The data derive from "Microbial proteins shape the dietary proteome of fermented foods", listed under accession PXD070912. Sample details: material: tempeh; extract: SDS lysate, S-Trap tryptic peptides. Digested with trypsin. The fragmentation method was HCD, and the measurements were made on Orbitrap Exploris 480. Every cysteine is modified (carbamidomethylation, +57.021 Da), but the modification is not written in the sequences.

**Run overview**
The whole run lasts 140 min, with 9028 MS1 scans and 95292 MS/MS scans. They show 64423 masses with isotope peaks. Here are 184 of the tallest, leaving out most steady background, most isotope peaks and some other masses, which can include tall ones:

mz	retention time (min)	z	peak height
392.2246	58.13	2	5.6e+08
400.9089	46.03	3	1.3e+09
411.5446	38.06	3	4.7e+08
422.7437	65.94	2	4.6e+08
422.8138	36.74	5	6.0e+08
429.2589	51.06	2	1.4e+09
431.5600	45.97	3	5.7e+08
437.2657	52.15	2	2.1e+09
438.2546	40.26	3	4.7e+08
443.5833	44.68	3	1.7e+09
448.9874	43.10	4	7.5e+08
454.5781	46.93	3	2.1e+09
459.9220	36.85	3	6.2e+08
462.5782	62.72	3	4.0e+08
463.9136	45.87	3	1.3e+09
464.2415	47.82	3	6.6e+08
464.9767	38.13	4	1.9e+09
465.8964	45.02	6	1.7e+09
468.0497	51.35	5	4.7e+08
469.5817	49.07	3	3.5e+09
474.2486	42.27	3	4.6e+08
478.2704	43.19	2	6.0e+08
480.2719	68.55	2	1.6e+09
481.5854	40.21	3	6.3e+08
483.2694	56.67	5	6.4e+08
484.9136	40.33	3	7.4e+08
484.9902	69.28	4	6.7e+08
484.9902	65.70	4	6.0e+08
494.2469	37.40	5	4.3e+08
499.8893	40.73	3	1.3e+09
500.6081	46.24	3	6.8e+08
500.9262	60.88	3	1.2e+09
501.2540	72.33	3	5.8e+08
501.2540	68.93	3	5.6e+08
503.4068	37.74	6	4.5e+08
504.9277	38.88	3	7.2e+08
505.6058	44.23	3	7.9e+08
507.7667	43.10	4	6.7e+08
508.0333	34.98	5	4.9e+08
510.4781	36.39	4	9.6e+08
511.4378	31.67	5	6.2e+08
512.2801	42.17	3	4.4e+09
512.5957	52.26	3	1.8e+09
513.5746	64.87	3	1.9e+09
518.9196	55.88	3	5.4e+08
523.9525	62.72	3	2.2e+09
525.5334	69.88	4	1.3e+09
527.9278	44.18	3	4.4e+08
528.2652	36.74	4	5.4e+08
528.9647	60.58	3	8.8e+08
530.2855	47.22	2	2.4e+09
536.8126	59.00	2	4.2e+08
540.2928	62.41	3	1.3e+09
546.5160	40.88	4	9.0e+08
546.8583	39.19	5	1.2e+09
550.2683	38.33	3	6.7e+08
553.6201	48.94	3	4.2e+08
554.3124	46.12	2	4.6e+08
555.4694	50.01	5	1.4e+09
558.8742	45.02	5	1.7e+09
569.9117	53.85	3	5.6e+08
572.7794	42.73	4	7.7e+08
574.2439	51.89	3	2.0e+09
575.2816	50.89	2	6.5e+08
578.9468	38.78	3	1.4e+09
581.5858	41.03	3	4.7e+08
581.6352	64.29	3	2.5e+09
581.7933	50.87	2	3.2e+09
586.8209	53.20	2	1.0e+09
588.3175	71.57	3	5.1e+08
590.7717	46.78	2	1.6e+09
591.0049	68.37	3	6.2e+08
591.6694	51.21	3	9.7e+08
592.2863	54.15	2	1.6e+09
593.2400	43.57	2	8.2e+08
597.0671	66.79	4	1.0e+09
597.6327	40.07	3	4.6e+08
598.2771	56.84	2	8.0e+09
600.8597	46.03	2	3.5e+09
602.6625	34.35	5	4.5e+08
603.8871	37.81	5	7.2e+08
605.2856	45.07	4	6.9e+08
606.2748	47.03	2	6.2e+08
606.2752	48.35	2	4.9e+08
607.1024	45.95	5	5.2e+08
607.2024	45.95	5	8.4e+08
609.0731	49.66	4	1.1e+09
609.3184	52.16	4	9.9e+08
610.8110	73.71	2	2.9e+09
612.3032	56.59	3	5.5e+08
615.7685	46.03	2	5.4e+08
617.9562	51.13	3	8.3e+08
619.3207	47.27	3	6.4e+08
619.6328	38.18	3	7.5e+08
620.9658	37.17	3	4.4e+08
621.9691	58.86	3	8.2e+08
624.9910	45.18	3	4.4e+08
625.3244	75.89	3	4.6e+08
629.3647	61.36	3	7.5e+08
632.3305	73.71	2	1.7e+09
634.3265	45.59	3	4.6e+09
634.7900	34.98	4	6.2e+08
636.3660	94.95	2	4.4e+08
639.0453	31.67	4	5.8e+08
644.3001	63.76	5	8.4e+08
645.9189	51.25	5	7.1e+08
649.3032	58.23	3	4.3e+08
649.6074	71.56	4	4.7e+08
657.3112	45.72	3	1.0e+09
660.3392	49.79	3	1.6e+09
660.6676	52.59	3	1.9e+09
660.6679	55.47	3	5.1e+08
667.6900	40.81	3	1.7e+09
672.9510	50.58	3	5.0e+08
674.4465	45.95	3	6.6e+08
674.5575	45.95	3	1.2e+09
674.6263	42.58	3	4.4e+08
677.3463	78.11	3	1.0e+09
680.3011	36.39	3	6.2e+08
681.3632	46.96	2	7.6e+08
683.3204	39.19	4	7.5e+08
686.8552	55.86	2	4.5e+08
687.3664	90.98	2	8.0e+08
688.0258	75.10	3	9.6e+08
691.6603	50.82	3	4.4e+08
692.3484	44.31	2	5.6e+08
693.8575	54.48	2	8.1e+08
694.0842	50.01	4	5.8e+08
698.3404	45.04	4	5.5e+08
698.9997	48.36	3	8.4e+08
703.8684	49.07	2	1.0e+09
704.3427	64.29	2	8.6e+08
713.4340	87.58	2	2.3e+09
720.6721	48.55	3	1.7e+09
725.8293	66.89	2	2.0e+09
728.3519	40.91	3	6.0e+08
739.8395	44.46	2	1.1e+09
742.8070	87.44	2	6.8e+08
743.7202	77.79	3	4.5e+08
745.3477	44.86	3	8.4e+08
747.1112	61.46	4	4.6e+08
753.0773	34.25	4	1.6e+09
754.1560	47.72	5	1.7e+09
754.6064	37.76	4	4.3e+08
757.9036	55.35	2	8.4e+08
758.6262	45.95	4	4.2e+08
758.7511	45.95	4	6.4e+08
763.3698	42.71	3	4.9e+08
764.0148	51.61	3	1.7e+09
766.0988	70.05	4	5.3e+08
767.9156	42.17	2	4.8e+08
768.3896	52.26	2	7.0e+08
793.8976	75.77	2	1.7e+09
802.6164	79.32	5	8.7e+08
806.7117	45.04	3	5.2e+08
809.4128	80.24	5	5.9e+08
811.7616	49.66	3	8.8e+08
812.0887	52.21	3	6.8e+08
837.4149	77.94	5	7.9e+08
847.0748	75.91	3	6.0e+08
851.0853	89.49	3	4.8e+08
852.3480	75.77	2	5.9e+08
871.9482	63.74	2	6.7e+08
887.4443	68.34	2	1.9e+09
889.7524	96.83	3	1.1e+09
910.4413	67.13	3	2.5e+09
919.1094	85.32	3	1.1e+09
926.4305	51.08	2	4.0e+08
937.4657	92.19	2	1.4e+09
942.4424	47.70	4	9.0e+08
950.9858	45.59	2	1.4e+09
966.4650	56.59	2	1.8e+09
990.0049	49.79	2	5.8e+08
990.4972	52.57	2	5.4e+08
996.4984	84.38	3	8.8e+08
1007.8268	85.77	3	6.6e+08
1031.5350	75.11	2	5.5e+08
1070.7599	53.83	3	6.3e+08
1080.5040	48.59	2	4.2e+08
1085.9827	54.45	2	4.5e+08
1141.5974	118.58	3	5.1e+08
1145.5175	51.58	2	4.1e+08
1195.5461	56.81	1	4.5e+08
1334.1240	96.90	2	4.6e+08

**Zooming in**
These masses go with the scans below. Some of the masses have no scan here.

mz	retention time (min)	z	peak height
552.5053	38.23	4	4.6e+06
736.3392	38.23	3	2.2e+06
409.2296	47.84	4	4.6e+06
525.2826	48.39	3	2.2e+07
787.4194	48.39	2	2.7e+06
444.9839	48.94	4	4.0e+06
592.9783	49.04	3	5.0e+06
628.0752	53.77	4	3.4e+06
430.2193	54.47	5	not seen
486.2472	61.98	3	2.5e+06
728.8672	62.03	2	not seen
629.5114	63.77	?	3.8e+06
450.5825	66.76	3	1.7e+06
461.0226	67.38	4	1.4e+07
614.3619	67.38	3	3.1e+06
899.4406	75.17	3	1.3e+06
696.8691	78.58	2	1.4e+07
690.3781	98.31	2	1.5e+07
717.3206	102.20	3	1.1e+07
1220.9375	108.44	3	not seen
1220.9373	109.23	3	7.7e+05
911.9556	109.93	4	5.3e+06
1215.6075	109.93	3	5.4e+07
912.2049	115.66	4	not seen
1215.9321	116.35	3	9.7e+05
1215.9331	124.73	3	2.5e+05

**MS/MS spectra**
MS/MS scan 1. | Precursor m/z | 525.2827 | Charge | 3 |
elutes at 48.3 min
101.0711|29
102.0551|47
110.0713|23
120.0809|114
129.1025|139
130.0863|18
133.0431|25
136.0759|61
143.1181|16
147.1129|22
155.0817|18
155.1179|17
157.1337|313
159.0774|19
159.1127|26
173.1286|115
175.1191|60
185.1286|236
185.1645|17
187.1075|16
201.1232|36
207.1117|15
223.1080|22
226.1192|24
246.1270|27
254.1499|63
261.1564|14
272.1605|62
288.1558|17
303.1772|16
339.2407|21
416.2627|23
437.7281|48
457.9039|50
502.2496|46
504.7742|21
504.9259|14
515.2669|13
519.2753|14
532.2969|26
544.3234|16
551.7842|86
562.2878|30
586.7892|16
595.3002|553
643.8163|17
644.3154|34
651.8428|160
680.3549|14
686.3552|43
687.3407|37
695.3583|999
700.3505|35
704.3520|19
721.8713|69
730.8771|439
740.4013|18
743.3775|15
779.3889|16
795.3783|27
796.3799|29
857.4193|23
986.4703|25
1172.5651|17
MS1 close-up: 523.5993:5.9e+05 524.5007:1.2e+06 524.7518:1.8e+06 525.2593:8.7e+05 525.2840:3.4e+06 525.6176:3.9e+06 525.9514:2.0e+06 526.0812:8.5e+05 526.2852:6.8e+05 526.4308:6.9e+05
Hits: {"LASISVENVESNRR": "99%"}
Assigned peaks: {"695.3583": "y(12)^2+", "595.3002": "y(10)^2+", "730.8771": "y(13)^2+", "157.1337": "a(2)", "185.1286": "b(2)", "651.8428": "y(11)^2+", "173.1286": "int SI-CO", "551.7842": "y(9)^2+", "721.8713": "y(13)-H2O^2+", "254.1499": "b(3)-H2O", "272.1605": "b(3)", "175.1191": "y(1)", "437.7281": "y(7)^2+", "102.0551": "immonium E", "502.2496": "y(8)^2+", "686.3552": "y(12)-H2O^2+", "201.1232": "int SI", "644.3154": "y(5)-NH3", "159.1127": "int SV-CO", "532.2969": "y(4)", "986.4703": "y(8)-NH3", "857.4193": "y(7)-NH3", "159.0774": "int AS", "1172.5651": "y(10)-NH3", "288.1558": "int SIS", "187.1075": "int SV", "586.7892": "y(10)-NH3^2+", "743.3775": "y(6)-NH3", "519.2753": "p-H2O^3+", "515.2669": "y(4)-NH3"}

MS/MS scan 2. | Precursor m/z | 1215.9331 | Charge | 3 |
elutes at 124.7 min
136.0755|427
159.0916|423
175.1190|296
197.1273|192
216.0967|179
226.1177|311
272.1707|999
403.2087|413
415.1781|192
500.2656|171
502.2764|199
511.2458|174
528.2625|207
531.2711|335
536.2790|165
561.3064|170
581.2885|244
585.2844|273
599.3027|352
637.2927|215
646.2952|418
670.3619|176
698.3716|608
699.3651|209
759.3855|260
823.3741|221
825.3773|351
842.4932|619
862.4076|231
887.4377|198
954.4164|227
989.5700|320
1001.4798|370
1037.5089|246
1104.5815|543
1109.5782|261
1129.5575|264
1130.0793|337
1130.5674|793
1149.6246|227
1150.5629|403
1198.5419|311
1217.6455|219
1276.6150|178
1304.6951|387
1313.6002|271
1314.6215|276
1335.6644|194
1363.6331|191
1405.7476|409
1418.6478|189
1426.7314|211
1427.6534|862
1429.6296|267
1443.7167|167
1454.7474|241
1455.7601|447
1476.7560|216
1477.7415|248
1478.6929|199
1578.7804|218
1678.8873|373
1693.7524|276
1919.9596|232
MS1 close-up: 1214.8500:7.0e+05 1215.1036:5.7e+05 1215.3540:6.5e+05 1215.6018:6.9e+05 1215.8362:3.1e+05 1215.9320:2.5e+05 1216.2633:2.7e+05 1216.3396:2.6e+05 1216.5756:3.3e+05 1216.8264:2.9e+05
Hits: {"HNIGQTSSPDIYNPQAGSVTTATSLDFPALSWLR with an M+1 precursor": "85%"}
Assigned peaks: {"1427.6534": "b(13)", "842.4932": "y(7)", "1104.5815": "y(9)", "136.0755": "immonium Y", "159.0916": "immonium W", "1405.7476": "y(12)", "1150.5629": "b(11)", "1304.6951": "y(11)", "1678.8873": "y(15)", "825.3773": "b(8)", "989.5700": "y(8)", "175.1190": "y(1)", "1313.6002": "b(12)", "1109.5782": "y(21)^2+", "862.4076": "b(16)^2+", "1217.6455": "y(10)", "1476.7560": "y(13)", "216.0967": "int AGS", "561.3064": "y(4)"}

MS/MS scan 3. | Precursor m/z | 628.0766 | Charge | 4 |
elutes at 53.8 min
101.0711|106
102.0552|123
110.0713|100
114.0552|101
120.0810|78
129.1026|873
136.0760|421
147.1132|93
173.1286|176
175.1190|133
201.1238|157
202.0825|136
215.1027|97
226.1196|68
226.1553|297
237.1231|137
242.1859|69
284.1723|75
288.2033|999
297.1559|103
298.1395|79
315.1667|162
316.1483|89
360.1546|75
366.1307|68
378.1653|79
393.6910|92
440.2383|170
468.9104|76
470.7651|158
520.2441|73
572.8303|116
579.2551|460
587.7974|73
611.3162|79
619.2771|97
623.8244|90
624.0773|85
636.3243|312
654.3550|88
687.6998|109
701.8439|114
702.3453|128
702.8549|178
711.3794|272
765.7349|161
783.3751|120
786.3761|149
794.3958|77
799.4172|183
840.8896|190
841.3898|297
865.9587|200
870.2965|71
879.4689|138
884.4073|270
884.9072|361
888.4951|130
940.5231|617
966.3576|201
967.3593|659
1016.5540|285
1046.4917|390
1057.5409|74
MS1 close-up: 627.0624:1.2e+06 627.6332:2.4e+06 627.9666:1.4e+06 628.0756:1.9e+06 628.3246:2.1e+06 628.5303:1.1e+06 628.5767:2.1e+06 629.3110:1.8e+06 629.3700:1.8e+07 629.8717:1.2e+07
Hits: {"[Acetyl]-ATYAAMKPTKPGLEEPQEQIHK": "99%"}
Assigned peaks: {"129.1026": "y(1)-H2O", "136.0760": "immonium Y", "711.3794": "y(19)^3+", "865.9587": "y(15)^2+", "799.4172": "y(21)^3+", "702.8549": "y(12)^2+", "440.2383": "y(7)^2+", "765.7349": "y(20)^3+", "879.4689": "y(7)", "102.0552": "immonium E", "687.6998": "y(18)^3+", "101.0711": "immonium Q", "114.0552": "b(1)", "110.0713": "immonium H", "215.1027": "b(2)", "147.1132": "y(1)", "623.8244": "p-NH3^4+", "654.3550": "y(5)", "624.0773": "p-NH3^4+ M+1", "378.1653": "b(3)", "468.9104": "y(12)^3+", "360.1546": "b(3)-H2O", "284.1723": "y(2)", "520.2441": "b(5)"}

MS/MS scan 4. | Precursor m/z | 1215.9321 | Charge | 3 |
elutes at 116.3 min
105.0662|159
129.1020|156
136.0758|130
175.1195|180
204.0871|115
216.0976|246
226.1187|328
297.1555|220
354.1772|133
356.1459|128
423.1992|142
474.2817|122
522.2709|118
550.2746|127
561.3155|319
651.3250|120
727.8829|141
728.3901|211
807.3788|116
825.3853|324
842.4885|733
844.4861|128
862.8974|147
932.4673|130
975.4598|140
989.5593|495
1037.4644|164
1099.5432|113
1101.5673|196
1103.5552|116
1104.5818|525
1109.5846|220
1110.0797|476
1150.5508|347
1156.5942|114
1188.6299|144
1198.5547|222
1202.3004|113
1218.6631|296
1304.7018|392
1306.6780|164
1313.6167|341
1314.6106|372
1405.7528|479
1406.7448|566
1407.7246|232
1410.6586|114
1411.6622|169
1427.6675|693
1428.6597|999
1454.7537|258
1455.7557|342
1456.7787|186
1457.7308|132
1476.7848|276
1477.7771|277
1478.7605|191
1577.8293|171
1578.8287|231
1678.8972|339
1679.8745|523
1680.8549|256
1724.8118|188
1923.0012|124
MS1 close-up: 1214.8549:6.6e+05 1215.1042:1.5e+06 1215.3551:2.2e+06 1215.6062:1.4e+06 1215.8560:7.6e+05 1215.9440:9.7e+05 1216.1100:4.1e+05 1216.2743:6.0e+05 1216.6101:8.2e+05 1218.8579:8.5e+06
Hits: {"HNIGQTSSPDIYN[Deamidated]PQAGSVTTATSLDFPALSWLR": "55%", "HNIGQTSSPDIYNPQ[Deamidated]AGSVTTATSLDFPALSWLR": "30%"}
The doubt is over which residue is modified.
Assigned peaks (first sequence): {"842.4885": "y(7)", "1406.7448": "y(12) M+1", "1104.5818": "y(9)", "989.5593": "y(8)", "1405.7528": "y(12)", "1110.0797": "y(21)^2+ M+1", "1304.7018": "y(11)", "1314.6106": "b(12) M+1", "1150.5508": "b(11)", "1313.6167": "b(12)", "1678.8972": "y(15)", "226.1187": "int PQ", "825.3853": "b(8)", "561.3155": "y(4)", "1477.7771": "y(13) M+1", "1476.7848": "y(13)", "216.0976": "int AGS", "1578.8287": "y(14) M+1", "1109.5846": "y(21)^2+", "297.1555": "int PQA", "175.1195": "y(1)", "1577.8293": "y(14)", "1037.4644": "b(10)", "862.8974": "b(16)^2+", "975.4598": "b(19)-H2O^2+", "354.1772": "int PQAG", "136.0758": "immonium Y", "550.2746": "b(5)", "474.2817": "y(3)", "651.3250": "b(6)", "807.3788": "b(8)-H2O"}

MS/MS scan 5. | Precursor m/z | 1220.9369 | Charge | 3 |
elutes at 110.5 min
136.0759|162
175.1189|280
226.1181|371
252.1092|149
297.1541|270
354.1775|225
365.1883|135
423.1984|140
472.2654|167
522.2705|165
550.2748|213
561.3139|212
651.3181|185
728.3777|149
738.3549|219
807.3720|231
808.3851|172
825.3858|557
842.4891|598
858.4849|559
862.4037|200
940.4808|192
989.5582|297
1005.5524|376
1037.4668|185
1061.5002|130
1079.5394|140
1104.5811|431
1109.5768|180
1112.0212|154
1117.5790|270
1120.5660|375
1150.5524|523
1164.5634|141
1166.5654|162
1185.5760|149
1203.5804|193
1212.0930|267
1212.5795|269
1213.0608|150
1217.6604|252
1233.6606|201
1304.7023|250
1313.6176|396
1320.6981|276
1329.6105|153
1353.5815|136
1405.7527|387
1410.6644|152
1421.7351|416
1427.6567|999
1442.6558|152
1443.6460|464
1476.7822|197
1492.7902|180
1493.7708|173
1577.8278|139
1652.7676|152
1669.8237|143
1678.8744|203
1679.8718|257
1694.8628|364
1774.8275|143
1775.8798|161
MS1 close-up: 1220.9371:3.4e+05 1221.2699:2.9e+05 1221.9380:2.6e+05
Hits: {"HNIGQTSSPDIYNPQAGSVTTATSLDFP[Oxidation]ALSWLR": "25%", "HNIGQTSSPDIYNP[Oxidation]QAGSVTTATSLDFPALSWLR": "10%"}
The doubt is over which residue is modified.
Assigned peaks (first sequence): {"1427.6567": "b(13)", "858.4849": "y(7)", "825.3858": "b(8)", "1150.5524": "b(11)", "1421.7351": "y(12)", "1313.6176": "b(12)", "1005.5524": "y(8)", "1120.5660": "y(9)", "226.1181": "int PQ", "1694.8628": "y(15)", "175.1189": "y(1)", "1320.6981": "y(11)", "297.1541": "int PQA", "1117.5790": "y(21)^2+", "807.3720": "b(8)-H2O", "354.1775": "int PQAG", "738.3549": "b(7)", "550.2748": "b(5)", "561.3139": "y(4)", "1233.6606": "y(10)", "862.4037": "b(16)^2+", "651.3181": "b(6)", "1037.4668": "b(10)", "1492.7902": "y(13)", "136.0759": "immonium Y", "1112.0212": "b(22)-NH3^2+", "1652.7676": "b(15)", "252.1092": "b(2)", "365.1883": "b(3)"}

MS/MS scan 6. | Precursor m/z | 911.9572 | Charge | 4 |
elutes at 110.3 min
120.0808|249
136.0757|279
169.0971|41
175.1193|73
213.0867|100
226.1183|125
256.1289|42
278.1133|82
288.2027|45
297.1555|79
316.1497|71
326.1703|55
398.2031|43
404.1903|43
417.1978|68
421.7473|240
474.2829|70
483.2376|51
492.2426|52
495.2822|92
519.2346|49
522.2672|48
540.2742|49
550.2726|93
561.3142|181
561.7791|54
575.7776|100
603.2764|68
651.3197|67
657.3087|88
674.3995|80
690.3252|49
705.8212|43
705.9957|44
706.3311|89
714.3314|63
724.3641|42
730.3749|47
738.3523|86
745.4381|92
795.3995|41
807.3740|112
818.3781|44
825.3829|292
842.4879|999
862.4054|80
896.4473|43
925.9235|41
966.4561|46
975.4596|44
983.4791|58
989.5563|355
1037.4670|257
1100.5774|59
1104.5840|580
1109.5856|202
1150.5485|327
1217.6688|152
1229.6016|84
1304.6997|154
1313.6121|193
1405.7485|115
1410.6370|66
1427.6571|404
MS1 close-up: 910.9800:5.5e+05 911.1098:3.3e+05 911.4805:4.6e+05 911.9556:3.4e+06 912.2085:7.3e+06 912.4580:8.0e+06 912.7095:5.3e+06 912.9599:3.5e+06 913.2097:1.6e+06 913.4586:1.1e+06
Hits: {"HNIGQTSSPDIYNPQAGSVTTATSLDFPALSWLR": "99%"}
Assigned peaks: {"842.4879": "y(7)", "1104.5840": "y(9)", "1427.6571": "b(13)", "989.5563": "y(8)", "1150.5485": "b(11)", "825.3829": "b(8)", "136.0757": "immonium Y", "1037.4670": "b(10)", "120.0808": "immonium F", "421.7473": "y(7)^2+", "1109.5856": "y(21)^2+", "1313.6121": "b(12)", "561.3142": "y(4)", "1304.6997": "y(11)", "1217.6688": "y(10)", "226.1183": "int PQ", "1405.7485": "y(12)", "807.3740": "b(8)-H2O", "213.0867": "int PD", "575.7776": "b(11)^2+", "550.2726": "b(5)", "745.4381": "y(6)", "495.2822": "y(8)^2+", "657.3087": "b(12)^2+", "738.3523": "b(7)", "278.1133": "int YN", "674.3995": "y(5)", "862.4054": "b(16)^2+", "297.1555": "int PQA", "175.1193": "y(1)", "316.1497": "int SLD", "474.2829": "y(3)", "603.2764": "int PDIYN", "417.1978": "int TSLD", "651.3197": "b(6)", "1410.6370": "b(13)-NH3", "714.3314": "b(13)^2+", "1100.5774": "y(21)-H2O^2+", "326.1703": "int PDI", "540.2742": "int PQAGSV", "519.2346": "b(10)^2+", "288.2027": "y(2)", "818.3781": "b(15)-NH3^2+", "975.4596": "b(19)-NH3^2+", "404.1903": "b(8)-H2O^2+", "705.8212": "b(13)-NH3^2+", "169.0971": "int PA", "925.9235": "b(18)-NH3^2+"}

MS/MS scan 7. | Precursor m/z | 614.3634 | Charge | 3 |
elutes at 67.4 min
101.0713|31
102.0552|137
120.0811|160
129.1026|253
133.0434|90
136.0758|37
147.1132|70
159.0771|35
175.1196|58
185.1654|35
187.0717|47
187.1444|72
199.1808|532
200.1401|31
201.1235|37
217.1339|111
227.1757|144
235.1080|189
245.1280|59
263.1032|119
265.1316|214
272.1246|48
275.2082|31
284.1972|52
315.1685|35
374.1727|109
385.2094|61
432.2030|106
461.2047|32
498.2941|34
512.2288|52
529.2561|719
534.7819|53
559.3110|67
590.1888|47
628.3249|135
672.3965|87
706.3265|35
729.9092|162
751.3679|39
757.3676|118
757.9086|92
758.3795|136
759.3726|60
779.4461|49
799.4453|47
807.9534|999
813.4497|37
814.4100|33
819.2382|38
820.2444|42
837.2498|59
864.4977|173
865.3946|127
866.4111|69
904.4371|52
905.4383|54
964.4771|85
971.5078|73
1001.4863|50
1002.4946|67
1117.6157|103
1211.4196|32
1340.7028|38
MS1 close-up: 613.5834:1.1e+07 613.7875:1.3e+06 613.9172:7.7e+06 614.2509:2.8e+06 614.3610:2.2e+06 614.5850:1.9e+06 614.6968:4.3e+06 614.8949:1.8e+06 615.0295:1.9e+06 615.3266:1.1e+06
Hits: {"IIGVDLLPNRFEQAKK": "99%"}
Assigned peaks: {"807.9534": "y(14)^2+", "199.1808": "a(2)", "129.1026": "y(1)-H2O", "864.4977": "y(15)^2+", "729.9092": "y(12)^2+", "120.0811": "immonium F", "227.1757": "b(2)", "102.0552": "immonium E", "1117.6157": "y(9)", "672.3965": "y(11)^2+", "147.1132": "y(1)", "559.3110": "y(9)^2+", "385.2094": "int IGVD", "284.1972": "b(3)", "779.4461": "y(13)^2+", "272.1246": "int GVD", "799.4453": "y(14)-NH3^2+", "498.2941": "b(5)", "275.2082": "y(2)", "101.0713": "immonium Q"}

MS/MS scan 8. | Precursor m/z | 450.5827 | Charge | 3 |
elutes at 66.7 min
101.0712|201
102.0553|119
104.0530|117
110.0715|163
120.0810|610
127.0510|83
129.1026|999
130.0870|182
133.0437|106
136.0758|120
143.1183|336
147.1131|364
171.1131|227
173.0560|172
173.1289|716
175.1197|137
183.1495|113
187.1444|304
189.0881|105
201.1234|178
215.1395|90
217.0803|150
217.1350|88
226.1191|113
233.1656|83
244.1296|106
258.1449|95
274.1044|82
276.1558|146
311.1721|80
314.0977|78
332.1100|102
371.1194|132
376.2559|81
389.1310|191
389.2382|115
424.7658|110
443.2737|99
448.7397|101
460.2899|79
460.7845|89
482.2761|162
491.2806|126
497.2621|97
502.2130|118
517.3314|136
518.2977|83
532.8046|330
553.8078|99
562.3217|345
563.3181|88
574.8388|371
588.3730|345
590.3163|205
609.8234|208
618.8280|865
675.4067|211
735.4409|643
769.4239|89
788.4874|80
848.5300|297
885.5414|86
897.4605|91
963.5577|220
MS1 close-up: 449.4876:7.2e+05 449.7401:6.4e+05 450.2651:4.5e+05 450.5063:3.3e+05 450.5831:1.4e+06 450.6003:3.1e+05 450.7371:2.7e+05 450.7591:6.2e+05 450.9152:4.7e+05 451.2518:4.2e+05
Hits: {"LGDTDLFAKIEK": "99%"}
Assigned peaks: {"129.1026": "y(1)-H2O", "618.8280": "y(11)^2+", "735.4409": "y(6)", "120.0810": "immonium F", "147.1131": "y(1)", "588.3730": "y(5)", "143.1183": "a(2)", "532.8046": "y(9)^2+", "848.5300": "y(7)", "171.1131": "b(2)", "963.5577": "y(8)", "609.8234": "y(11)-H2O^2+", "590.3163": "y(10)^2+", "389.1310": "int GDTD", "130.0870": "y(1)-NH3", "173.0560": "int GD", "482.2761": "y(8)^2+", "217.0803": "int DT", "276.1558": "y(2)", "517.3314": "y(4)", "102.0553": "immonium E", "502.2130": "b(5)", "389.2382": "y(3)", "424.7658": "y(7)^2+", "189.0881": "int DT-CO", "332.1100": "int DTD", "258.1449": "a(3)", "274.1044": "int GDT", "460.2899": "int LFAK", "314.0977": "int DTD-H2O"}

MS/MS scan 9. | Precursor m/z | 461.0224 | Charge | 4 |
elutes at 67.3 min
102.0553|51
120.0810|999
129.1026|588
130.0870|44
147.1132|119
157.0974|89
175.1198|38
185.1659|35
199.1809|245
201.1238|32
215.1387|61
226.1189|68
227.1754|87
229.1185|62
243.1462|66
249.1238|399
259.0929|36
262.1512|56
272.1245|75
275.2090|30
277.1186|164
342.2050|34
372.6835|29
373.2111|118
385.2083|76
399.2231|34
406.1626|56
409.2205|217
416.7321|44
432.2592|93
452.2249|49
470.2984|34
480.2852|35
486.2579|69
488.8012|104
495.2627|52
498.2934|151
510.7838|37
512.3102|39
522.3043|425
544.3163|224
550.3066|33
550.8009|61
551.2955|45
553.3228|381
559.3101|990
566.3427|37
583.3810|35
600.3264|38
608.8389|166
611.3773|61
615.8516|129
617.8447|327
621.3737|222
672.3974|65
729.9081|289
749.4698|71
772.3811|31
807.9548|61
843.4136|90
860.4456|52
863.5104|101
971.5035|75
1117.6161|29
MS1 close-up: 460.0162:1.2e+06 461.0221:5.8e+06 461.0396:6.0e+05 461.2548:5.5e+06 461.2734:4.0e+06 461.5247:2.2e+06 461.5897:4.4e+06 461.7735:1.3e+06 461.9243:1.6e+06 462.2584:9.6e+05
Same neutral mass as scan 7, at another charge and at about the same time. The peaks in common include that scan's b(5), y(1), y(2), y(9), y(9)^2+, y(11)^2+, y(12)^2+ and y(14)^2+.
Hits: {"IIGVDLLPNRFEQAKK": "99%"}
Assigned peaks: {"120.0810": "immonium F", "559.3101": "y(9)^2+", "129.1026": "y(1)-H2O", "729.9081": "y(12)^2+", "199.1809": "a(2)", "498.2934": "b(5)", "615.8516": "y(10)^2+", "147.1132": "y(1)", "373.2111": "y(9)^3+", "157.0974": "int GV", "227.1754": "b(2)", "385.2083": "int IGVD", "272.1245": "int GVD", "672.3974": "y(11)^2+", "229.1185": "int DL", "550.8009": "y(9)-NH3^2+", "807.9548": "y(14)^2+", "611.3773": "b(6)", "102.0553": "immonium E", "130.0870": "y(1)-NH3", "510.7838": "y(8)^2+", "583.3810": "a(6)", "480.2852": "b(5)-H2O", "342.2050": "int DLL", "470.2984": "a(5)", "550.3066": "y(9)-H2O^2+", "201.1238": "int DL-CO", "772.3811": "int PNRFEQ", "275.2090": "y(2)", "1117.6161": "y(9)"}
Further peaks fit a co-eluting peptide: FEEINKVLFSR (3+, m/z 461.25): y(1) 175.1198, y(2) 262.1512, b(2) 277.1186, b(3) 406.1626, y(3) 409.2205, y(4) 522.3043, y(5) 621.3737, y(6) 749.4698, y(7) 863.5104

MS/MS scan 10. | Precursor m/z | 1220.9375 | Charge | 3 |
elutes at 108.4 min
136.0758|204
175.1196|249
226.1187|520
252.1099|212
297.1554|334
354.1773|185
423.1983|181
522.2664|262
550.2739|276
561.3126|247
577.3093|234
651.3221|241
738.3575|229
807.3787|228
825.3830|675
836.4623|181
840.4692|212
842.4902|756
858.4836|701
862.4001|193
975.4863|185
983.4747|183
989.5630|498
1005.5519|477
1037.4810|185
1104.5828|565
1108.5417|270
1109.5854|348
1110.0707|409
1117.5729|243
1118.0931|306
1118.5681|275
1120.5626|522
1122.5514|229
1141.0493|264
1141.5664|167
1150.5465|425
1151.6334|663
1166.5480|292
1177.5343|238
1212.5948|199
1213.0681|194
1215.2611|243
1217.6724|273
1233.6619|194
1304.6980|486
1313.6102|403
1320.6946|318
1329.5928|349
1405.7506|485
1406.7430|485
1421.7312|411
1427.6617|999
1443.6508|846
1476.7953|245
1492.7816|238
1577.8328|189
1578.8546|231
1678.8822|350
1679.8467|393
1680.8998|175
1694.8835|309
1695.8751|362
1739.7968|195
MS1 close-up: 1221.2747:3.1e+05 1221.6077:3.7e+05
Against scan 6, this peptide measures about 15.99 Da heavier. The peaks in common include scan 6's y(1), y(4), y(7), y(8), y(9), y(10), y(11) and y(12). Moved by the same mass, divided by the ion's charge: scan 6's y(21)^2+ to 1117.5729.
Hits: {"HNIGQTSSPDIYNP[Oxidation]QAGSVTTATSLDFPALSWLR": "65%"}
Assigned peaks: {"1427.6617": "b(13)", "842.4902": "y(7)", "825.3830": "b(8)", "1104.5828": "y(9)", "989.5630": "y(8)", "1304.6980": "y(11)", "1406.7430": "y(12) M+1", "1405.7506": "y(12)", "1150.5465": "b(11)", "1313.6102": "b(12)", "1678.8822": "y(15)", "550.2739": "b(5)", "1217.6724": "y(10)", "175.1196": "y(1)", "561.3126": "y(4)", "1476.7953": "y(13)", "1215.2611": "p-NH3^3+", "1117.5729": "y(21)^2+", "651.3221": "b(6)", "738.3575": "b(7)", "1122.5514": "a(11)", "807.3787": "b(8)-H2O", "252.1099": "b(2)", "136.0758": "immonium Y", "1739.7968": "b(16)", "1577.8328": "y(14)", "1037.4810": "b(10)"}

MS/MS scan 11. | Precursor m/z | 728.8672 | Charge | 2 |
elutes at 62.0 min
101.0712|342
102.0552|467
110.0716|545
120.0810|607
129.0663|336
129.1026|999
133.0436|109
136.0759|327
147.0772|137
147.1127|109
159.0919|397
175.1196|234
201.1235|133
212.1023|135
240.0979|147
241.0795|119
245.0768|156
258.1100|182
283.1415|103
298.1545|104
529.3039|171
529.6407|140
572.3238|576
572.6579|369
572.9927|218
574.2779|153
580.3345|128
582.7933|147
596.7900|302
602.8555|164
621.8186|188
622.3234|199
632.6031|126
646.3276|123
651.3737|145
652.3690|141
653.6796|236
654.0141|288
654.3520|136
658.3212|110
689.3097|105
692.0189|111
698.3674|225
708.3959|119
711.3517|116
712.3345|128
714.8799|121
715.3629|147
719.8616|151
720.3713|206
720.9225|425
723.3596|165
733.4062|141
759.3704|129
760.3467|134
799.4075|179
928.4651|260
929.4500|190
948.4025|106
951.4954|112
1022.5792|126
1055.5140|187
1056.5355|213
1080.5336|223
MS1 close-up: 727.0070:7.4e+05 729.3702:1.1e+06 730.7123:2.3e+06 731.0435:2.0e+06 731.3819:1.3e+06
Hits: {"VDWKETPQAHVF": "99%"}
Assigned peaks: {"120.0810": "immonium F", "110.0716": "immonium H", "102.0552": "immonium E", "159.0919": "immonium W", "101.0712": "immonium Q", "596.7900": "b(10)^2+", "928.4651": "y(8)", "698.3674": "y(6)", "1056.5355": "y(9)", "622.3234": "y(10)^2+ M+1", "621.8186": "y(10)^2+", "1055.5140": "b(9)", "799.4075": "y(7)", "719.8616": "p-H2O^2+", "759.3704": "b(6)", "646.3276": "b(11)^2+", "658.3212": "b(5)"}

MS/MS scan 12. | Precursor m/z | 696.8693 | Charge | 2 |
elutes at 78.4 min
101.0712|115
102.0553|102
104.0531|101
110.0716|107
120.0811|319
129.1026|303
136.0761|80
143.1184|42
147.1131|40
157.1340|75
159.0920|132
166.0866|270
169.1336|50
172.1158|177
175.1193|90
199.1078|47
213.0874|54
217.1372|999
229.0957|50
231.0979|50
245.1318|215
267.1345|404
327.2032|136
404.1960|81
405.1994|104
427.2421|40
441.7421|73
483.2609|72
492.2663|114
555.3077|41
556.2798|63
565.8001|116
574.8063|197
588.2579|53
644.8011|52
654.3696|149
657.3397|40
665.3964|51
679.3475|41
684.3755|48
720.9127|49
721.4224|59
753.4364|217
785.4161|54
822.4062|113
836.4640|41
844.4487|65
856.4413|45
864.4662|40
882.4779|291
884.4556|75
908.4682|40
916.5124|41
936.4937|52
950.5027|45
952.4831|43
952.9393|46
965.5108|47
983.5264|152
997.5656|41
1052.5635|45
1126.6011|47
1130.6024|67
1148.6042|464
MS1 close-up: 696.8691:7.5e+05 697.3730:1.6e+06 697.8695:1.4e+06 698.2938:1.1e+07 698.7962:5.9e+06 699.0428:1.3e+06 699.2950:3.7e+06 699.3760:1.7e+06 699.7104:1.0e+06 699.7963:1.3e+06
Hits: {"MIPTKPMVVETF": "99%"}
Assigned peaks: {"217.1372": "a(2)", "1148.6042": "y(10)", "267.1345": "y(2)", "120.0811": "immonium F", "166.0866": "y(1)", "245.1318": "b(2)", "574.8063": "y(10)^2+", "654.3696": "int PTKPMV", "327.2032": "int PTK", "565.8001": "y(10)-H2O^2+", "822.4062": "y(7)", "102.0553": "immonium E", "104.0531": "immonium M", "1130.6024": "y(10)-H2O", "556.2798": "int PMVVE", "213.0874": "int ET-H2O", "231.0979": "int ET", "1126.6011": "b(10)", "199.1078": "int PT", "950.5027": "y(8)", "997.5656": "b(9)"}

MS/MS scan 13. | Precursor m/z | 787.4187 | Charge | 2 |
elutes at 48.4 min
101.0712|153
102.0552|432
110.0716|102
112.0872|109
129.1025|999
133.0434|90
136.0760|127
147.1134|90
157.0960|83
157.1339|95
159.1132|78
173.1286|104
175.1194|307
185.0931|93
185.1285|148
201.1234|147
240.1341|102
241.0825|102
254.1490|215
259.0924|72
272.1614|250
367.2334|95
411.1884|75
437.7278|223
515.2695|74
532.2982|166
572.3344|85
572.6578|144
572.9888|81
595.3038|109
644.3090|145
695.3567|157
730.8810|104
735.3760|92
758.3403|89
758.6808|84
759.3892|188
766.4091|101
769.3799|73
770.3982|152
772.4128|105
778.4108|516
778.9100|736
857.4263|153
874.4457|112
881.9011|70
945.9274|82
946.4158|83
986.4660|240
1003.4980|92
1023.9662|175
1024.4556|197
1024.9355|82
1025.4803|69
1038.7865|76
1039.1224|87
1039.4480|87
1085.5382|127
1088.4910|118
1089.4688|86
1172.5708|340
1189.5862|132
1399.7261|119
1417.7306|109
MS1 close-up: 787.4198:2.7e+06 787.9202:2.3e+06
Same neutral mass as scan 1, in a different charge state and at about the same time. Shared peaks include scan 1's b(2), b(3), y(1), y(4), y(7)^2+, y(10)^2+, y(12)^2+ and y(13)^2+.
Hits: {"LASISVENVESNRR": "99%"}
Assigned peaks: {"778.9100": "p-NH3^2+", "778.4108": "p-H2O^2+", "102.0552": "immonium E", "1172.5708": "y(10)-NH3", "175.1194": "y(1)", "272.1614": "b(3)", "986.4660": "y(8)-NH3", "437.7278": "y(7)^2+", "254.1490": "b(3)-H2O", "532.2982": "y(4)", "695.3567": "y(12)^2+", "857.4263": "y(7)-NH3", "185.1285": "b(2)", "201.1234": "int SI", "644.3090": "y(5)-NH3", "1189.5862": "y(10)", "1085.5382": "y(9)-NH3", "1399.7261": "b(13)", "874.4457": "y(7)", "595.3038": "y(10)^2+", "112.0872": "immonium R-NH3", "730.8810": "y(13)^2+", "173.1286": "int SI-CO", "367.2334": "b(4)-H2O", "157.1339": "a(2)", "1003.4980": "y(8)", "515.2695": "y(4)-NH3"}

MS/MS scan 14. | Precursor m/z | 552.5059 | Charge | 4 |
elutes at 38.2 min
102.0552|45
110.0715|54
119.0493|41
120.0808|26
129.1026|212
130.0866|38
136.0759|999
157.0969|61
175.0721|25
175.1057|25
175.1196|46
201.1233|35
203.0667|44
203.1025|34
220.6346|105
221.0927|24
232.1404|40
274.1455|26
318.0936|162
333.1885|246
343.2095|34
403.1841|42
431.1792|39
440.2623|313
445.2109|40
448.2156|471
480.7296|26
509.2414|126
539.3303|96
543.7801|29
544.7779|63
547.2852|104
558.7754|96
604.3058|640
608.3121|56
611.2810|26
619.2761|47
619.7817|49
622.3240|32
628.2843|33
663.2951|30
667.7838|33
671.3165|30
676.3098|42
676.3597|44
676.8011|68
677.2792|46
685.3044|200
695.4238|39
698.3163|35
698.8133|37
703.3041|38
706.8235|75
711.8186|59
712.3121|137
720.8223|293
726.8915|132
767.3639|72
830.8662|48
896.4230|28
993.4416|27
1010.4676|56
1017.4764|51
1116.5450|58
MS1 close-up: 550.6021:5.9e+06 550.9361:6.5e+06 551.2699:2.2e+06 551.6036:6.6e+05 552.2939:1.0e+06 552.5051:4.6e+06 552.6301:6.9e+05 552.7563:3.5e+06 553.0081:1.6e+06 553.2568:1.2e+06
Hits: {"SDDINKQHDTTNAYGVDTGR": "99%"}
Assigned peaks: {"136.0759": "immonium Y", "604.3058": "y(6)", "448.2156": "y(4)", "720.8223": "b(13)^2+", "333.1885": "y(3)", "129.1026": "int GV-CO", "685.3044": "b(12)^2+", "318.0936": "b(3)", "712.3121": "b(13)-NH3^2+", "547.2852": "y(5)", "767.3639": "y(7)", "157.0969": "int GV", "711.8186": "b(13)-H2O^2+", "110.0715": "immonium H", "619.7817": "b(11)-H2O^2+ M+1", "830.8662": "b(15)^2+", "619.2761": "b(11)-H2O^2+", "175.1196": "y(1)", "203.0667": "b(2)", "403.1841": "a(4)", "232.1404": "y(2)", "431.1792": "b(4)", "203.1025": "int TT", "628.2843": "b(11)^2+", "274.1455": "y(5)^2+", "175.0721": "a(2)", "221.0927": "int YG"}

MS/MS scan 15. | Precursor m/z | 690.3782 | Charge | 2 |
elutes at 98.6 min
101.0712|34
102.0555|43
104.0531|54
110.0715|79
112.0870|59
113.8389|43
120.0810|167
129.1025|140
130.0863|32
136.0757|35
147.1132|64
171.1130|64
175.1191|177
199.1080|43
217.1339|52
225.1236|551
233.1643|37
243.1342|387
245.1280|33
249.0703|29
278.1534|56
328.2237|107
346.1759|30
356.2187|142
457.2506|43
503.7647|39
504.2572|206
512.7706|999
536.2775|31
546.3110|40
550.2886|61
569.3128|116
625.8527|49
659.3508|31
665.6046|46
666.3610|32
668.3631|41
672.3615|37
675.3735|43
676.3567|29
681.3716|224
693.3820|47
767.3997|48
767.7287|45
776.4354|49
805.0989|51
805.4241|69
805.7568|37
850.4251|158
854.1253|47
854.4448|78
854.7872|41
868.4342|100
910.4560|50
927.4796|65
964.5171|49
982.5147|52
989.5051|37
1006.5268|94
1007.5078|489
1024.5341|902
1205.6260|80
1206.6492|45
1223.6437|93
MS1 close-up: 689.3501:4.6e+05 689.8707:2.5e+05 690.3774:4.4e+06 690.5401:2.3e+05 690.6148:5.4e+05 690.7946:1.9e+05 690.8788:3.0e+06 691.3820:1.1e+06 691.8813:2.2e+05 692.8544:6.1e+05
Hits: {"[Acetyl]-SLIPSFFGTGRR": "99%"}
Assigned peaks: {"512.7706": "y(9)^2+", "1024.5341": "y(9)", "225.1236": "b(2)-H2O", "1007.5078": "y(9)-NH3", "243.1342": "b(2)", "681.3716": "p-H2O^2+", "504.2572": "y(9)-NH3^2+", "175.1191": "y(1)", "120.0810": "immonium F", "356.2187": "b(3)", "569.3128": "y(10)^2+", "328.2237": "a(3)", "1006.5268": "y(9)-H2O", "1205.6260": "b(11)", "927.4796": "y(8)", "112.0870": "immonium R-NH3", "910.4560": "y(8)-NH3", "625.8527": "y(11)^2+", "693.3820": "y(6)", "102.0555": "a(1)", "675.3735": "y(6)-H2O", "546.3110": "y(5)", "503.7647": "y(9)-H2O^2+", "676.3567": "y(6)-NH3"}

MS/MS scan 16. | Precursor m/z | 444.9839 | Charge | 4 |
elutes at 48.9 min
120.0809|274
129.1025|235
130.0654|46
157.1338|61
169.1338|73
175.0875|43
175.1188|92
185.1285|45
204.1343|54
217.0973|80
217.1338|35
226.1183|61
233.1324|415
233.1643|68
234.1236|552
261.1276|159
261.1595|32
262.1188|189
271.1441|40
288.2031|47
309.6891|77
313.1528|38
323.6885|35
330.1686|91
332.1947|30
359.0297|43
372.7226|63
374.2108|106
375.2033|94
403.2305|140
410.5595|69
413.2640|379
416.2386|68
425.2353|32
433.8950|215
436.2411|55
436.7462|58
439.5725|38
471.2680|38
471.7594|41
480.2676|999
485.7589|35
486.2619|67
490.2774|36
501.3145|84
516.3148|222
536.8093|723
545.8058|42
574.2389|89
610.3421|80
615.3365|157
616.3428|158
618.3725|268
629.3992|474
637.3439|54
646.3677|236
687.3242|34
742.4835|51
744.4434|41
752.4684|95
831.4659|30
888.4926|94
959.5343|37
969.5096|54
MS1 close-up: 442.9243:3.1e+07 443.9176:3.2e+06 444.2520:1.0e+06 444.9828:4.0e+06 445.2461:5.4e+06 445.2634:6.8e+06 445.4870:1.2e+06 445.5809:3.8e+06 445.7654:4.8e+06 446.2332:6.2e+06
Hits: {"ACRDAISANSIPAFRK": "90%"}
Assigned peaks: {"120.0809": "immonium F", "618.3725": "y(5)", "129.1025": "y(1)-H2O", "574.2389": "b(5)", "309.6891": "y(5)^2+", "545.8058": "y(10)^2+", "217.1338": "y(3)-NH3^2+", "687.3242": "b(6)", "261.1595": "y(4)^2+"}
Further peaks fit a co-eluting peptide: NFLAGSKDNVIR (3+, m/z 445.25): y(1) 175.1188, b(2) 262.1188, y(2) 288.2031, b(3) 375.2033, y(4) 501.3145, y(5) 616.3428, y(7) 831.4659, y(8) 888.4926

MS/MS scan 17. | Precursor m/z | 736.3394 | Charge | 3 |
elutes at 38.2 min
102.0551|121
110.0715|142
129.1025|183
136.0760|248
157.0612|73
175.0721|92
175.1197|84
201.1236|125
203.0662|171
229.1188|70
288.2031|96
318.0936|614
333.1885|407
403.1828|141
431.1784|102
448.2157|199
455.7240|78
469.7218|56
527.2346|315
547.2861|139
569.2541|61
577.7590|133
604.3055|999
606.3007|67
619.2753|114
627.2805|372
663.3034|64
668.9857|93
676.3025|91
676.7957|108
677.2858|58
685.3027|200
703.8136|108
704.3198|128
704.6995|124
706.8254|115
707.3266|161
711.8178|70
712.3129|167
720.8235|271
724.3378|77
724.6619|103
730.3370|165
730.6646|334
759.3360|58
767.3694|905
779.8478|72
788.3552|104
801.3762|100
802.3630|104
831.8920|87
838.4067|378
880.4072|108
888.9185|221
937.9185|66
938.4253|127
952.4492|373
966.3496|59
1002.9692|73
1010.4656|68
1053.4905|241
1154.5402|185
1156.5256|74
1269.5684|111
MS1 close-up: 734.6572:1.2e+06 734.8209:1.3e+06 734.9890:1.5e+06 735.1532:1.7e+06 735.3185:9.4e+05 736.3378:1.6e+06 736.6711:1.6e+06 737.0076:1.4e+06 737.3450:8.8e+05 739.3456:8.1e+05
Same neutral mass as scan 14, at another charge and at about the same time. Shared peaks include scan 14's b(12)^2+, b(13)^2+, y(1), y(3), y(4), y(5), y(6) and y(7).
Hits: {"SDDINKQHDTTNAYGVDTGR": "99%"}
Assigned peaks: {"604.3055": "y(6)", "767.3694": "y(7)", "318.0936": "b(3)", "333.1885": "y(3)", "838.4067": "y(8)", "952.4492": "y(9)", "730.6646": "p-NH3^3+", "527.2346": "b(9)^2+", "720.8235": "b(13)^2+", "136.0760": "immonium Y", "1053.4905": "y(10)", "888.9185": "y(16)^2+", "685.3027": "b(12)^2+", "448.2157": "y(4)", "1154.5402": "y(11)", "203.0662": "b(2)", "712.3129": "b(13)-NH3^2+", "730.3370": "p-H2O^3+", "707.3266": "y(19)^3+", "110.0715": "immonium H", "403.1828": "a(4)", "547.2861": "y(5)", "577.7590": "b(10)^2+", "704.3198": "y(13)^2+ M+1", "938.4253": "b(8)", "201.1236": "int DI-CO", "619.2753": "b(11)-H2O^2+", "1269.5684": "y(12)", "703.8136": "y(13)^2+", "880.4072": "b(16)^2+", "676.7957": "b(12)-NH3^2+", "802.3630": "b(14)^2+", "431.1784": "b(4)", "801.3762": "b(7)", "668.9857": "y(18)^3+", "175.0721": "a(2)", "676.3025": "b(12)-H2O^2+", "831.8920": "y(15)^2+", "175.1197": "y(1)", "1002.9692": "y(18)^2+", "229.1188": "int DI", "711.8178": "b(13)-H2O^2+", "937.9185": "b(17)^2+", "759.3360": "y(14)-NH3^2+", "469.7218": "b(8)^2+"}

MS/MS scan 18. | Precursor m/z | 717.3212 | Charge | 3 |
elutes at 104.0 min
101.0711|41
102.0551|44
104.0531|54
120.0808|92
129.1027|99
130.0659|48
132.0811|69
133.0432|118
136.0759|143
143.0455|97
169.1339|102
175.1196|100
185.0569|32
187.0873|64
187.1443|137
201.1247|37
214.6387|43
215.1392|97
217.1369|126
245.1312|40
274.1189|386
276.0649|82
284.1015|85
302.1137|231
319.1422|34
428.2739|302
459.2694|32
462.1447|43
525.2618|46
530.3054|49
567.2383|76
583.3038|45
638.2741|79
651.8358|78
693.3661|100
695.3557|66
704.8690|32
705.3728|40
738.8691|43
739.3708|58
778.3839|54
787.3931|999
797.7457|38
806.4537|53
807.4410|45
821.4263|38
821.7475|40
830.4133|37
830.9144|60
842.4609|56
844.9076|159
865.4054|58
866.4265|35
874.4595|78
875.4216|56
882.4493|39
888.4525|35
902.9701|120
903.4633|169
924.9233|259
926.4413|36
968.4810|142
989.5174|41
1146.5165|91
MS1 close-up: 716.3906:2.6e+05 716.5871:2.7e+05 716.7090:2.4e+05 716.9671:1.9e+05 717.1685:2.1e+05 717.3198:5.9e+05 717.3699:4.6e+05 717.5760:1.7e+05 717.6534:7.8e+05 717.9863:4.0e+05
Hits: {"DWCDPSSPFTDLWDPRR": "99%"}
Assigned peaks: {"787.3931": "y(13)^2+", "274.1189": "a(2)", "428.2739": "y(3)", "924.9233": "y(15)^2+", "302.1137": "b(2)", "844.9076": "y(14)^2+", "133.0432": "immonium C(cam)", "175.1196": "y(1)", "120.0808": "immonium F", "284.1015": "b(2)-H2O", "276.0649": "int CD", "651.8358": "y(10)^2+", "695.3557": "y(11)^2+", "739.3708": "y(12)^2+ M+1", "842.4609": "y(6)", "778.3839": "y(13)-H2O^2+", "738.8691": "y(12)^2+", "462.1447": "b(3)", "214.6387": "y(3)^2+", "245.1312": "int PF"}

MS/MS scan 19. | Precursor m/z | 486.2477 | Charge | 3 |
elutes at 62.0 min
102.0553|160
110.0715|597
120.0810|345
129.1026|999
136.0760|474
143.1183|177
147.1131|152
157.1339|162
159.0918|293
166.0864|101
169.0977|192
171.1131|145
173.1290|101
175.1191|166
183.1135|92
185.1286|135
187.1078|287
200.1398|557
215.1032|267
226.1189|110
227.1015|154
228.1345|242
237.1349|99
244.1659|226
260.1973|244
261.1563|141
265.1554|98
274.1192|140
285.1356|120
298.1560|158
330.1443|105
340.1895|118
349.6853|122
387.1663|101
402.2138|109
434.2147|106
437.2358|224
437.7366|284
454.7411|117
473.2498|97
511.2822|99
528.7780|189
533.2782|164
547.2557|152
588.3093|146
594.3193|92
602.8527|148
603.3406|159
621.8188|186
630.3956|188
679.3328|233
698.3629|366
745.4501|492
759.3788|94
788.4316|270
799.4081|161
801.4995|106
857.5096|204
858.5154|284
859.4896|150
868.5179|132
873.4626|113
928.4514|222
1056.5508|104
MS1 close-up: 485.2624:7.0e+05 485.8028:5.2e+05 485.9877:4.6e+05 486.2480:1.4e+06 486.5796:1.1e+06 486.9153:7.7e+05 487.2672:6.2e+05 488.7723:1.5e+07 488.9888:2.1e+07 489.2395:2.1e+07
The same neutral mass as scan 11, in a different charge state and at about the same time. The peaks in common include that scan's y(6), y(7), y(8), y(9) and y(10)^2+.
Hits: {"VDWKETPQAHVF": "99%"}
Assigned peaks: {"110.0715": "immonium H", "698.3629": "y(6)", "120.0810": "immonium F", "159.0918": "immonium W", "187.1078": "a(2)", "215.1032": "b(2)", "679.3328": "y(11)^2+", "928.4514": "y(8)", "528.7780": "y(9)^2+", "621.8188": "y(10)^2+", "799.4081": "y(7)", "102.0553": "immonium E", "349.6853": "y(6)^2+", "402.2138": "y(3)", "434.2147": "int PQAH", "1056.5508": "y(9)", "166.0864": "y(1)", "265.1554": "y(2)", "473.2498": "y(4)"}

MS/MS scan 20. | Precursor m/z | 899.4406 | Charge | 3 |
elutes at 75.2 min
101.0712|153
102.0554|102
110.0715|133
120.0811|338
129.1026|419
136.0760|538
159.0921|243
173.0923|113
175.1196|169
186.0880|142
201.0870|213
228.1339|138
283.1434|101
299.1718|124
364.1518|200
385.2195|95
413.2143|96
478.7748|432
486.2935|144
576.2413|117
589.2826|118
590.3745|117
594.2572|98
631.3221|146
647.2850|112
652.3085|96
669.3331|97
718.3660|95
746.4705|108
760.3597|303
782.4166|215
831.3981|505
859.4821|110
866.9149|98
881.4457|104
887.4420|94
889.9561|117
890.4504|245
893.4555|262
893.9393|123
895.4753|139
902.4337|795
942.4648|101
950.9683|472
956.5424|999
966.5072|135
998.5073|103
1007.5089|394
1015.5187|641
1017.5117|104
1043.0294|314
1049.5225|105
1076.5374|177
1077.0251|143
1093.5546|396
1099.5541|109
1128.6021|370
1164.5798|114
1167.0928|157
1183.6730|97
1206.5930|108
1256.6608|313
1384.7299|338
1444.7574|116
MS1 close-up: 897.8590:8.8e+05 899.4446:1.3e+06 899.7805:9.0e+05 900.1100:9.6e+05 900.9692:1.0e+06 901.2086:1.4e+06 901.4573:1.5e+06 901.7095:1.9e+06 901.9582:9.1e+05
Hits: {"EAYFTAIDGTGADNSGGLPPEISSAKK": "90%"}
Assigned peaks: {"956.5424": "y(9)", "136.0760": "immonium Y", "950.9683": "y(20)^2+", "478.7748": "y(9)^2+", "129.1026": "y(1)-H2O", "1093.5546": "y(23)^2+", "1007.5089": "y(21)^2+", "120.0811": "immonium F", "1043.0294": "y(22)^2+", "893.4555": "y(19)^2+", "201.0870": "b(2)", "364.1518": "b(3)", "1167.0928": "y(24)^2+", "228.1339": "int GGL", "173.0923": "a(2)", "859.4821": "y(8)", "998.5073": "y(21)-H2O^2+", "102.0554": "a(1)", "942.4648": "y(20)-NH3^2+", "594.2572": "b(5)-H2O", "1183.6730": "y(12)"}

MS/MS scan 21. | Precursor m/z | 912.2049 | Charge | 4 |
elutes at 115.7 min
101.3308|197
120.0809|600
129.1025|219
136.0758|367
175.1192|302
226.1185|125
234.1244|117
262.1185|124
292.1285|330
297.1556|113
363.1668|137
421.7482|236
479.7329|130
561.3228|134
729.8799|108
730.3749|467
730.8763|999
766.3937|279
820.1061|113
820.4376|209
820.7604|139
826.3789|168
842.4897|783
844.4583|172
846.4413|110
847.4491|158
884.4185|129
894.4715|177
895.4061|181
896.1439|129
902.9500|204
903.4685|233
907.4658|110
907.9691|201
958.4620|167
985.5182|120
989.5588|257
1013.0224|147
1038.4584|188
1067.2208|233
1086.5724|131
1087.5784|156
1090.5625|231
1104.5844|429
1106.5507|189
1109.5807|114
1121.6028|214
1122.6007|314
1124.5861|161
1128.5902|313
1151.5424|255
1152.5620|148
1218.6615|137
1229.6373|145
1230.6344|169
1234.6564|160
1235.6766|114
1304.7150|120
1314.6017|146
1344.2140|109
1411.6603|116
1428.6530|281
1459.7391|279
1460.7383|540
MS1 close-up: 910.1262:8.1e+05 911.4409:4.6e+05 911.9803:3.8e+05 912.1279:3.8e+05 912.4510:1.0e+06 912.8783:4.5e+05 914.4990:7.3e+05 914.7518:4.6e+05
Against scan 6, the neutral mass is about 0.99 Da heavier. The peaks in common include that scan's y(1), y(4), y(7), y(7)^2+, y(8), y(9), y(11) and y(21)^2+. Shifted by that mass: scan 6's b(8) to 826.3789, b(10) to 1038.4584, b(11) to 1151.5424, b(12) to 1314.6017, b(13) to 1428.6530.
Hits: {"HN[Deamidated]IGQTSSPDIYNPQAGSVTTATSLDFPALSWLR": "70%", "HNIGQ[Deamidated]TSSPDIYNPQAGSVTTATSLDFPALSWLR": "15%"}
The doubt is over which residue is modified.
Assigned peaks (first sequence): {"842.4897": "y(7)", "120.0809": "immonium F", "730.3749": "y(13)-NH3^2+", "1104.5844": "y(9)", "136.0758": "immonium Y", "175.1192": "y(1)", "1428.6530": "b(13)", "1459.7391": "y(13)-NH3", "989.5588": "y(8)", "1151.5424": "b(11)", "421.7482": "y(7)^2+", "1038.4584": "b(10)", "826.3789": "b(8)", "1087.5784": "y(9)-NH3", "1314.6017": "b(12)", "561.3228": "y(4)", "1086.5724": "y(9)-H2O", "1304.7150": "y(11)", "1109.5807": "y(21)^2+", "297.1556": "int PQA", "729.8799": "y(13)-H2O^2+"}

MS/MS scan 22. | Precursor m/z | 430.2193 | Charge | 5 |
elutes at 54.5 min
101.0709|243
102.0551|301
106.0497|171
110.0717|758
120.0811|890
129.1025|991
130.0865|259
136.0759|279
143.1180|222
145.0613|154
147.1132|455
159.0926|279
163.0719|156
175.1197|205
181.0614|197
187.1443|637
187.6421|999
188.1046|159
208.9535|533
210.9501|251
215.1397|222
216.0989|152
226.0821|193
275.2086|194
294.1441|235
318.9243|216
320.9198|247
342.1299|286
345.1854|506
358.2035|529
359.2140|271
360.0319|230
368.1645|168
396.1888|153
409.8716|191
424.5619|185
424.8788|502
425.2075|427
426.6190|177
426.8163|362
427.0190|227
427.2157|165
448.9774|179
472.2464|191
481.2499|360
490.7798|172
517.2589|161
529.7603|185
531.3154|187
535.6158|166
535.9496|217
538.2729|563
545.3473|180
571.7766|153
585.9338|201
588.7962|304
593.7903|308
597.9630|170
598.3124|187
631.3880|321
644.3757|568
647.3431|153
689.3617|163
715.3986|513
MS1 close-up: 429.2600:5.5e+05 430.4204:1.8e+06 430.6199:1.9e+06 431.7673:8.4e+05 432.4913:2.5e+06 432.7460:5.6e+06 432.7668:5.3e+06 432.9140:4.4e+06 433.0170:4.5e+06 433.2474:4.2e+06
Hits: {"QNLGWSHEPFHVPEDVKK": "90%"}
Assigned peaks: {"187.6421": "y(3)^2+", "129.1025": "y(1)-H2O", "120.0811": "immonium F", "110.0717": "immonium H", "358.2035": "y(6)^2+", "715.3986": "y(6)", "147.1132": "y(1)", "426.8163": "p-NH3^5+", "102.0551": "immonium E", "342.1299": "int PED", "159.0926": "immonium W", "130.0865": "y(1)-NH3", "101.0709": "a(1)", "427.0190": "p-NH3^5+ M+1", "275.2086": "y(2)", "226.0821": "b(2)-NH3", "426.6190": "p-H2O^5+", "597.9630": "y(15)^3+", "427.2157": "p-NH3^5+ M+2", "396.1888": "b(4)-NH3"}

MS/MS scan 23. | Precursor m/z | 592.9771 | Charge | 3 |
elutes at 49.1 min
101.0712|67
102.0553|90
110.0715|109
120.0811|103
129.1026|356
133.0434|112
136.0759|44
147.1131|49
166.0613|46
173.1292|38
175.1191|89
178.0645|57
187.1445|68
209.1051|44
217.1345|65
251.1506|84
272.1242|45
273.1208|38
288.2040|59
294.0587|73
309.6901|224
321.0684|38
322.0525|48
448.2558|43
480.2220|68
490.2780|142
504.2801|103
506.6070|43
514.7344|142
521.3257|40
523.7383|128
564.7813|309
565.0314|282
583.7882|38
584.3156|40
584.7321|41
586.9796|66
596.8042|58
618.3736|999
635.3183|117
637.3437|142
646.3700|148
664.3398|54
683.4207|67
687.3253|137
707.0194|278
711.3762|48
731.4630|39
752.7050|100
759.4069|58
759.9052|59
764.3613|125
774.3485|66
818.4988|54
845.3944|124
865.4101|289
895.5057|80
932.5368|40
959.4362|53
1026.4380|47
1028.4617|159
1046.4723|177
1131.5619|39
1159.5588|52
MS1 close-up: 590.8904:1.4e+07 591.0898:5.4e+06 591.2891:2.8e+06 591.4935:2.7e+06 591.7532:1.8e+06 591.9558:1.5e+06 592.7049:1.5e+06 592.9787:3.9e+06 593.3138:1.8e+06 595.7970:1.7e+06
The same neutral mass as scan 16, in a different charge state and at about the same time. The peaks in common include that scan's b(6), y(5) and y(5)^2+.
Hits: {"ACRDAISANSIPAFRK": "99%"}
Assigned peaks: {"618.3736": "y(5)", "129.1026": "y(1)-H2O", "309.6901": "y(5)^2+", "1046.4723": "b(10)", "1028.4617": "b(10)-H2O", "514.7344": "b(10)-H2O^2+", "687.3253": "b(6)", "523.7383": "b(10)^2+", "845.3944": "b(8)", "133.0434": "immonium C(cam)", "120.0811": "immonium F", "480.2220": "b(9)^2+", "586.9796": "p-H2O^3+", "774.3485": "b(7)", "217.1345": "y(3)-NH3^2+", "818.4988": "y(7)", "959.4362": "b(9)", "1159.5588": "b(11)", "147.1131": "y(1)", "521.3257": "y(4)", "932.5368": "y(8)", "1131.5619": "a(11)", "731.4630": "y(6)", "273.1208": "int SAN"}

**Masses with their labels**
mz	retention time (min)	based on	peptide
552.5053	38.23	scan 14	SDDINKQHDTTNAYGVDTGR
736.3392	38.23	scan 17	SDDINKQHDTTNAYGVDTGR
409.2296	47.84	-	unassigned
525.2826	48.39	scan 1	LASISVENVESNRR
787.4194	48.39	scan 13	LASISVENVESNRR
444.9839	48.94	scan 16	ACRDAISANSIPAFRK
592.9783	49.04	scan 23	ACRDAISANSIPAFRK
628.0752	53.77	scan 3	[Acetyl]-ATYAAMKPTKPGLEEPQEQIHK
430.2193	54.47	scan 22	QNLGWSHEPFHVPEDVKK
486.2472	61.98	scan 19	VDWKETPQAHVF
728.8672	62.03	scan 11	VDWKETPQAHVF
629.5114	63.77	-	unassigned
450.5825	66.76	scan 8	LGDTDLFAKIEK
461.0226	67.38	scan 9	IIGVDLLPNRFEQAKK
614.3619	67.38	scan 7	IIGVDLLPNRFEQAKK
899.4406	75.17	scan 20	EAYFTAIDGTGADNSGGLPPEISSAKK
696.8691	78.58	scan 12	MIPTKPMVVETF
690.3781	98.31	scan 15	[Acetyl]-SLIPSFFGTGRR
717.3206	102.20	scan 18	DWCDPSSPFTDLWDPRR
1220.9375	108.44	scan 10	HNIGQTSSPDIYNP[Oxidation]QAGSVTTATSLDFPALSWLR (uncertain)
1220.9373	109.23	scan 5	HNIGQTSSPDIYNPQAGSVTTATSLDFP[Oxidation]ALSWLR (only a guess)
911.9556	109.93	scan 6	HNIGQTSSPDIYNPQAGSVTTATSLDFPALSWLR
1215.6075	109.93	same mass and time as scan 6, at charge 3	HNIGQTSSPDIYNPQAGSVTTATSLDFPALSWLR
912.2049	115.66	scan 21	HN[Deamidated]IGQTSSPDIYNPQAGSVTTATSLDFPALSWLR (site uncertain)
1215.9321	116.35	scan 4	HNIGQTSSPDIYN[Deamidated]PQAGSVTTATSLDFPALSWLR (site uncertain)
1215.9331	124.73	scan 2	HNIGQTSSPDIYNPQAGSVTTATSLDFPALSWLR with an M+1 precursor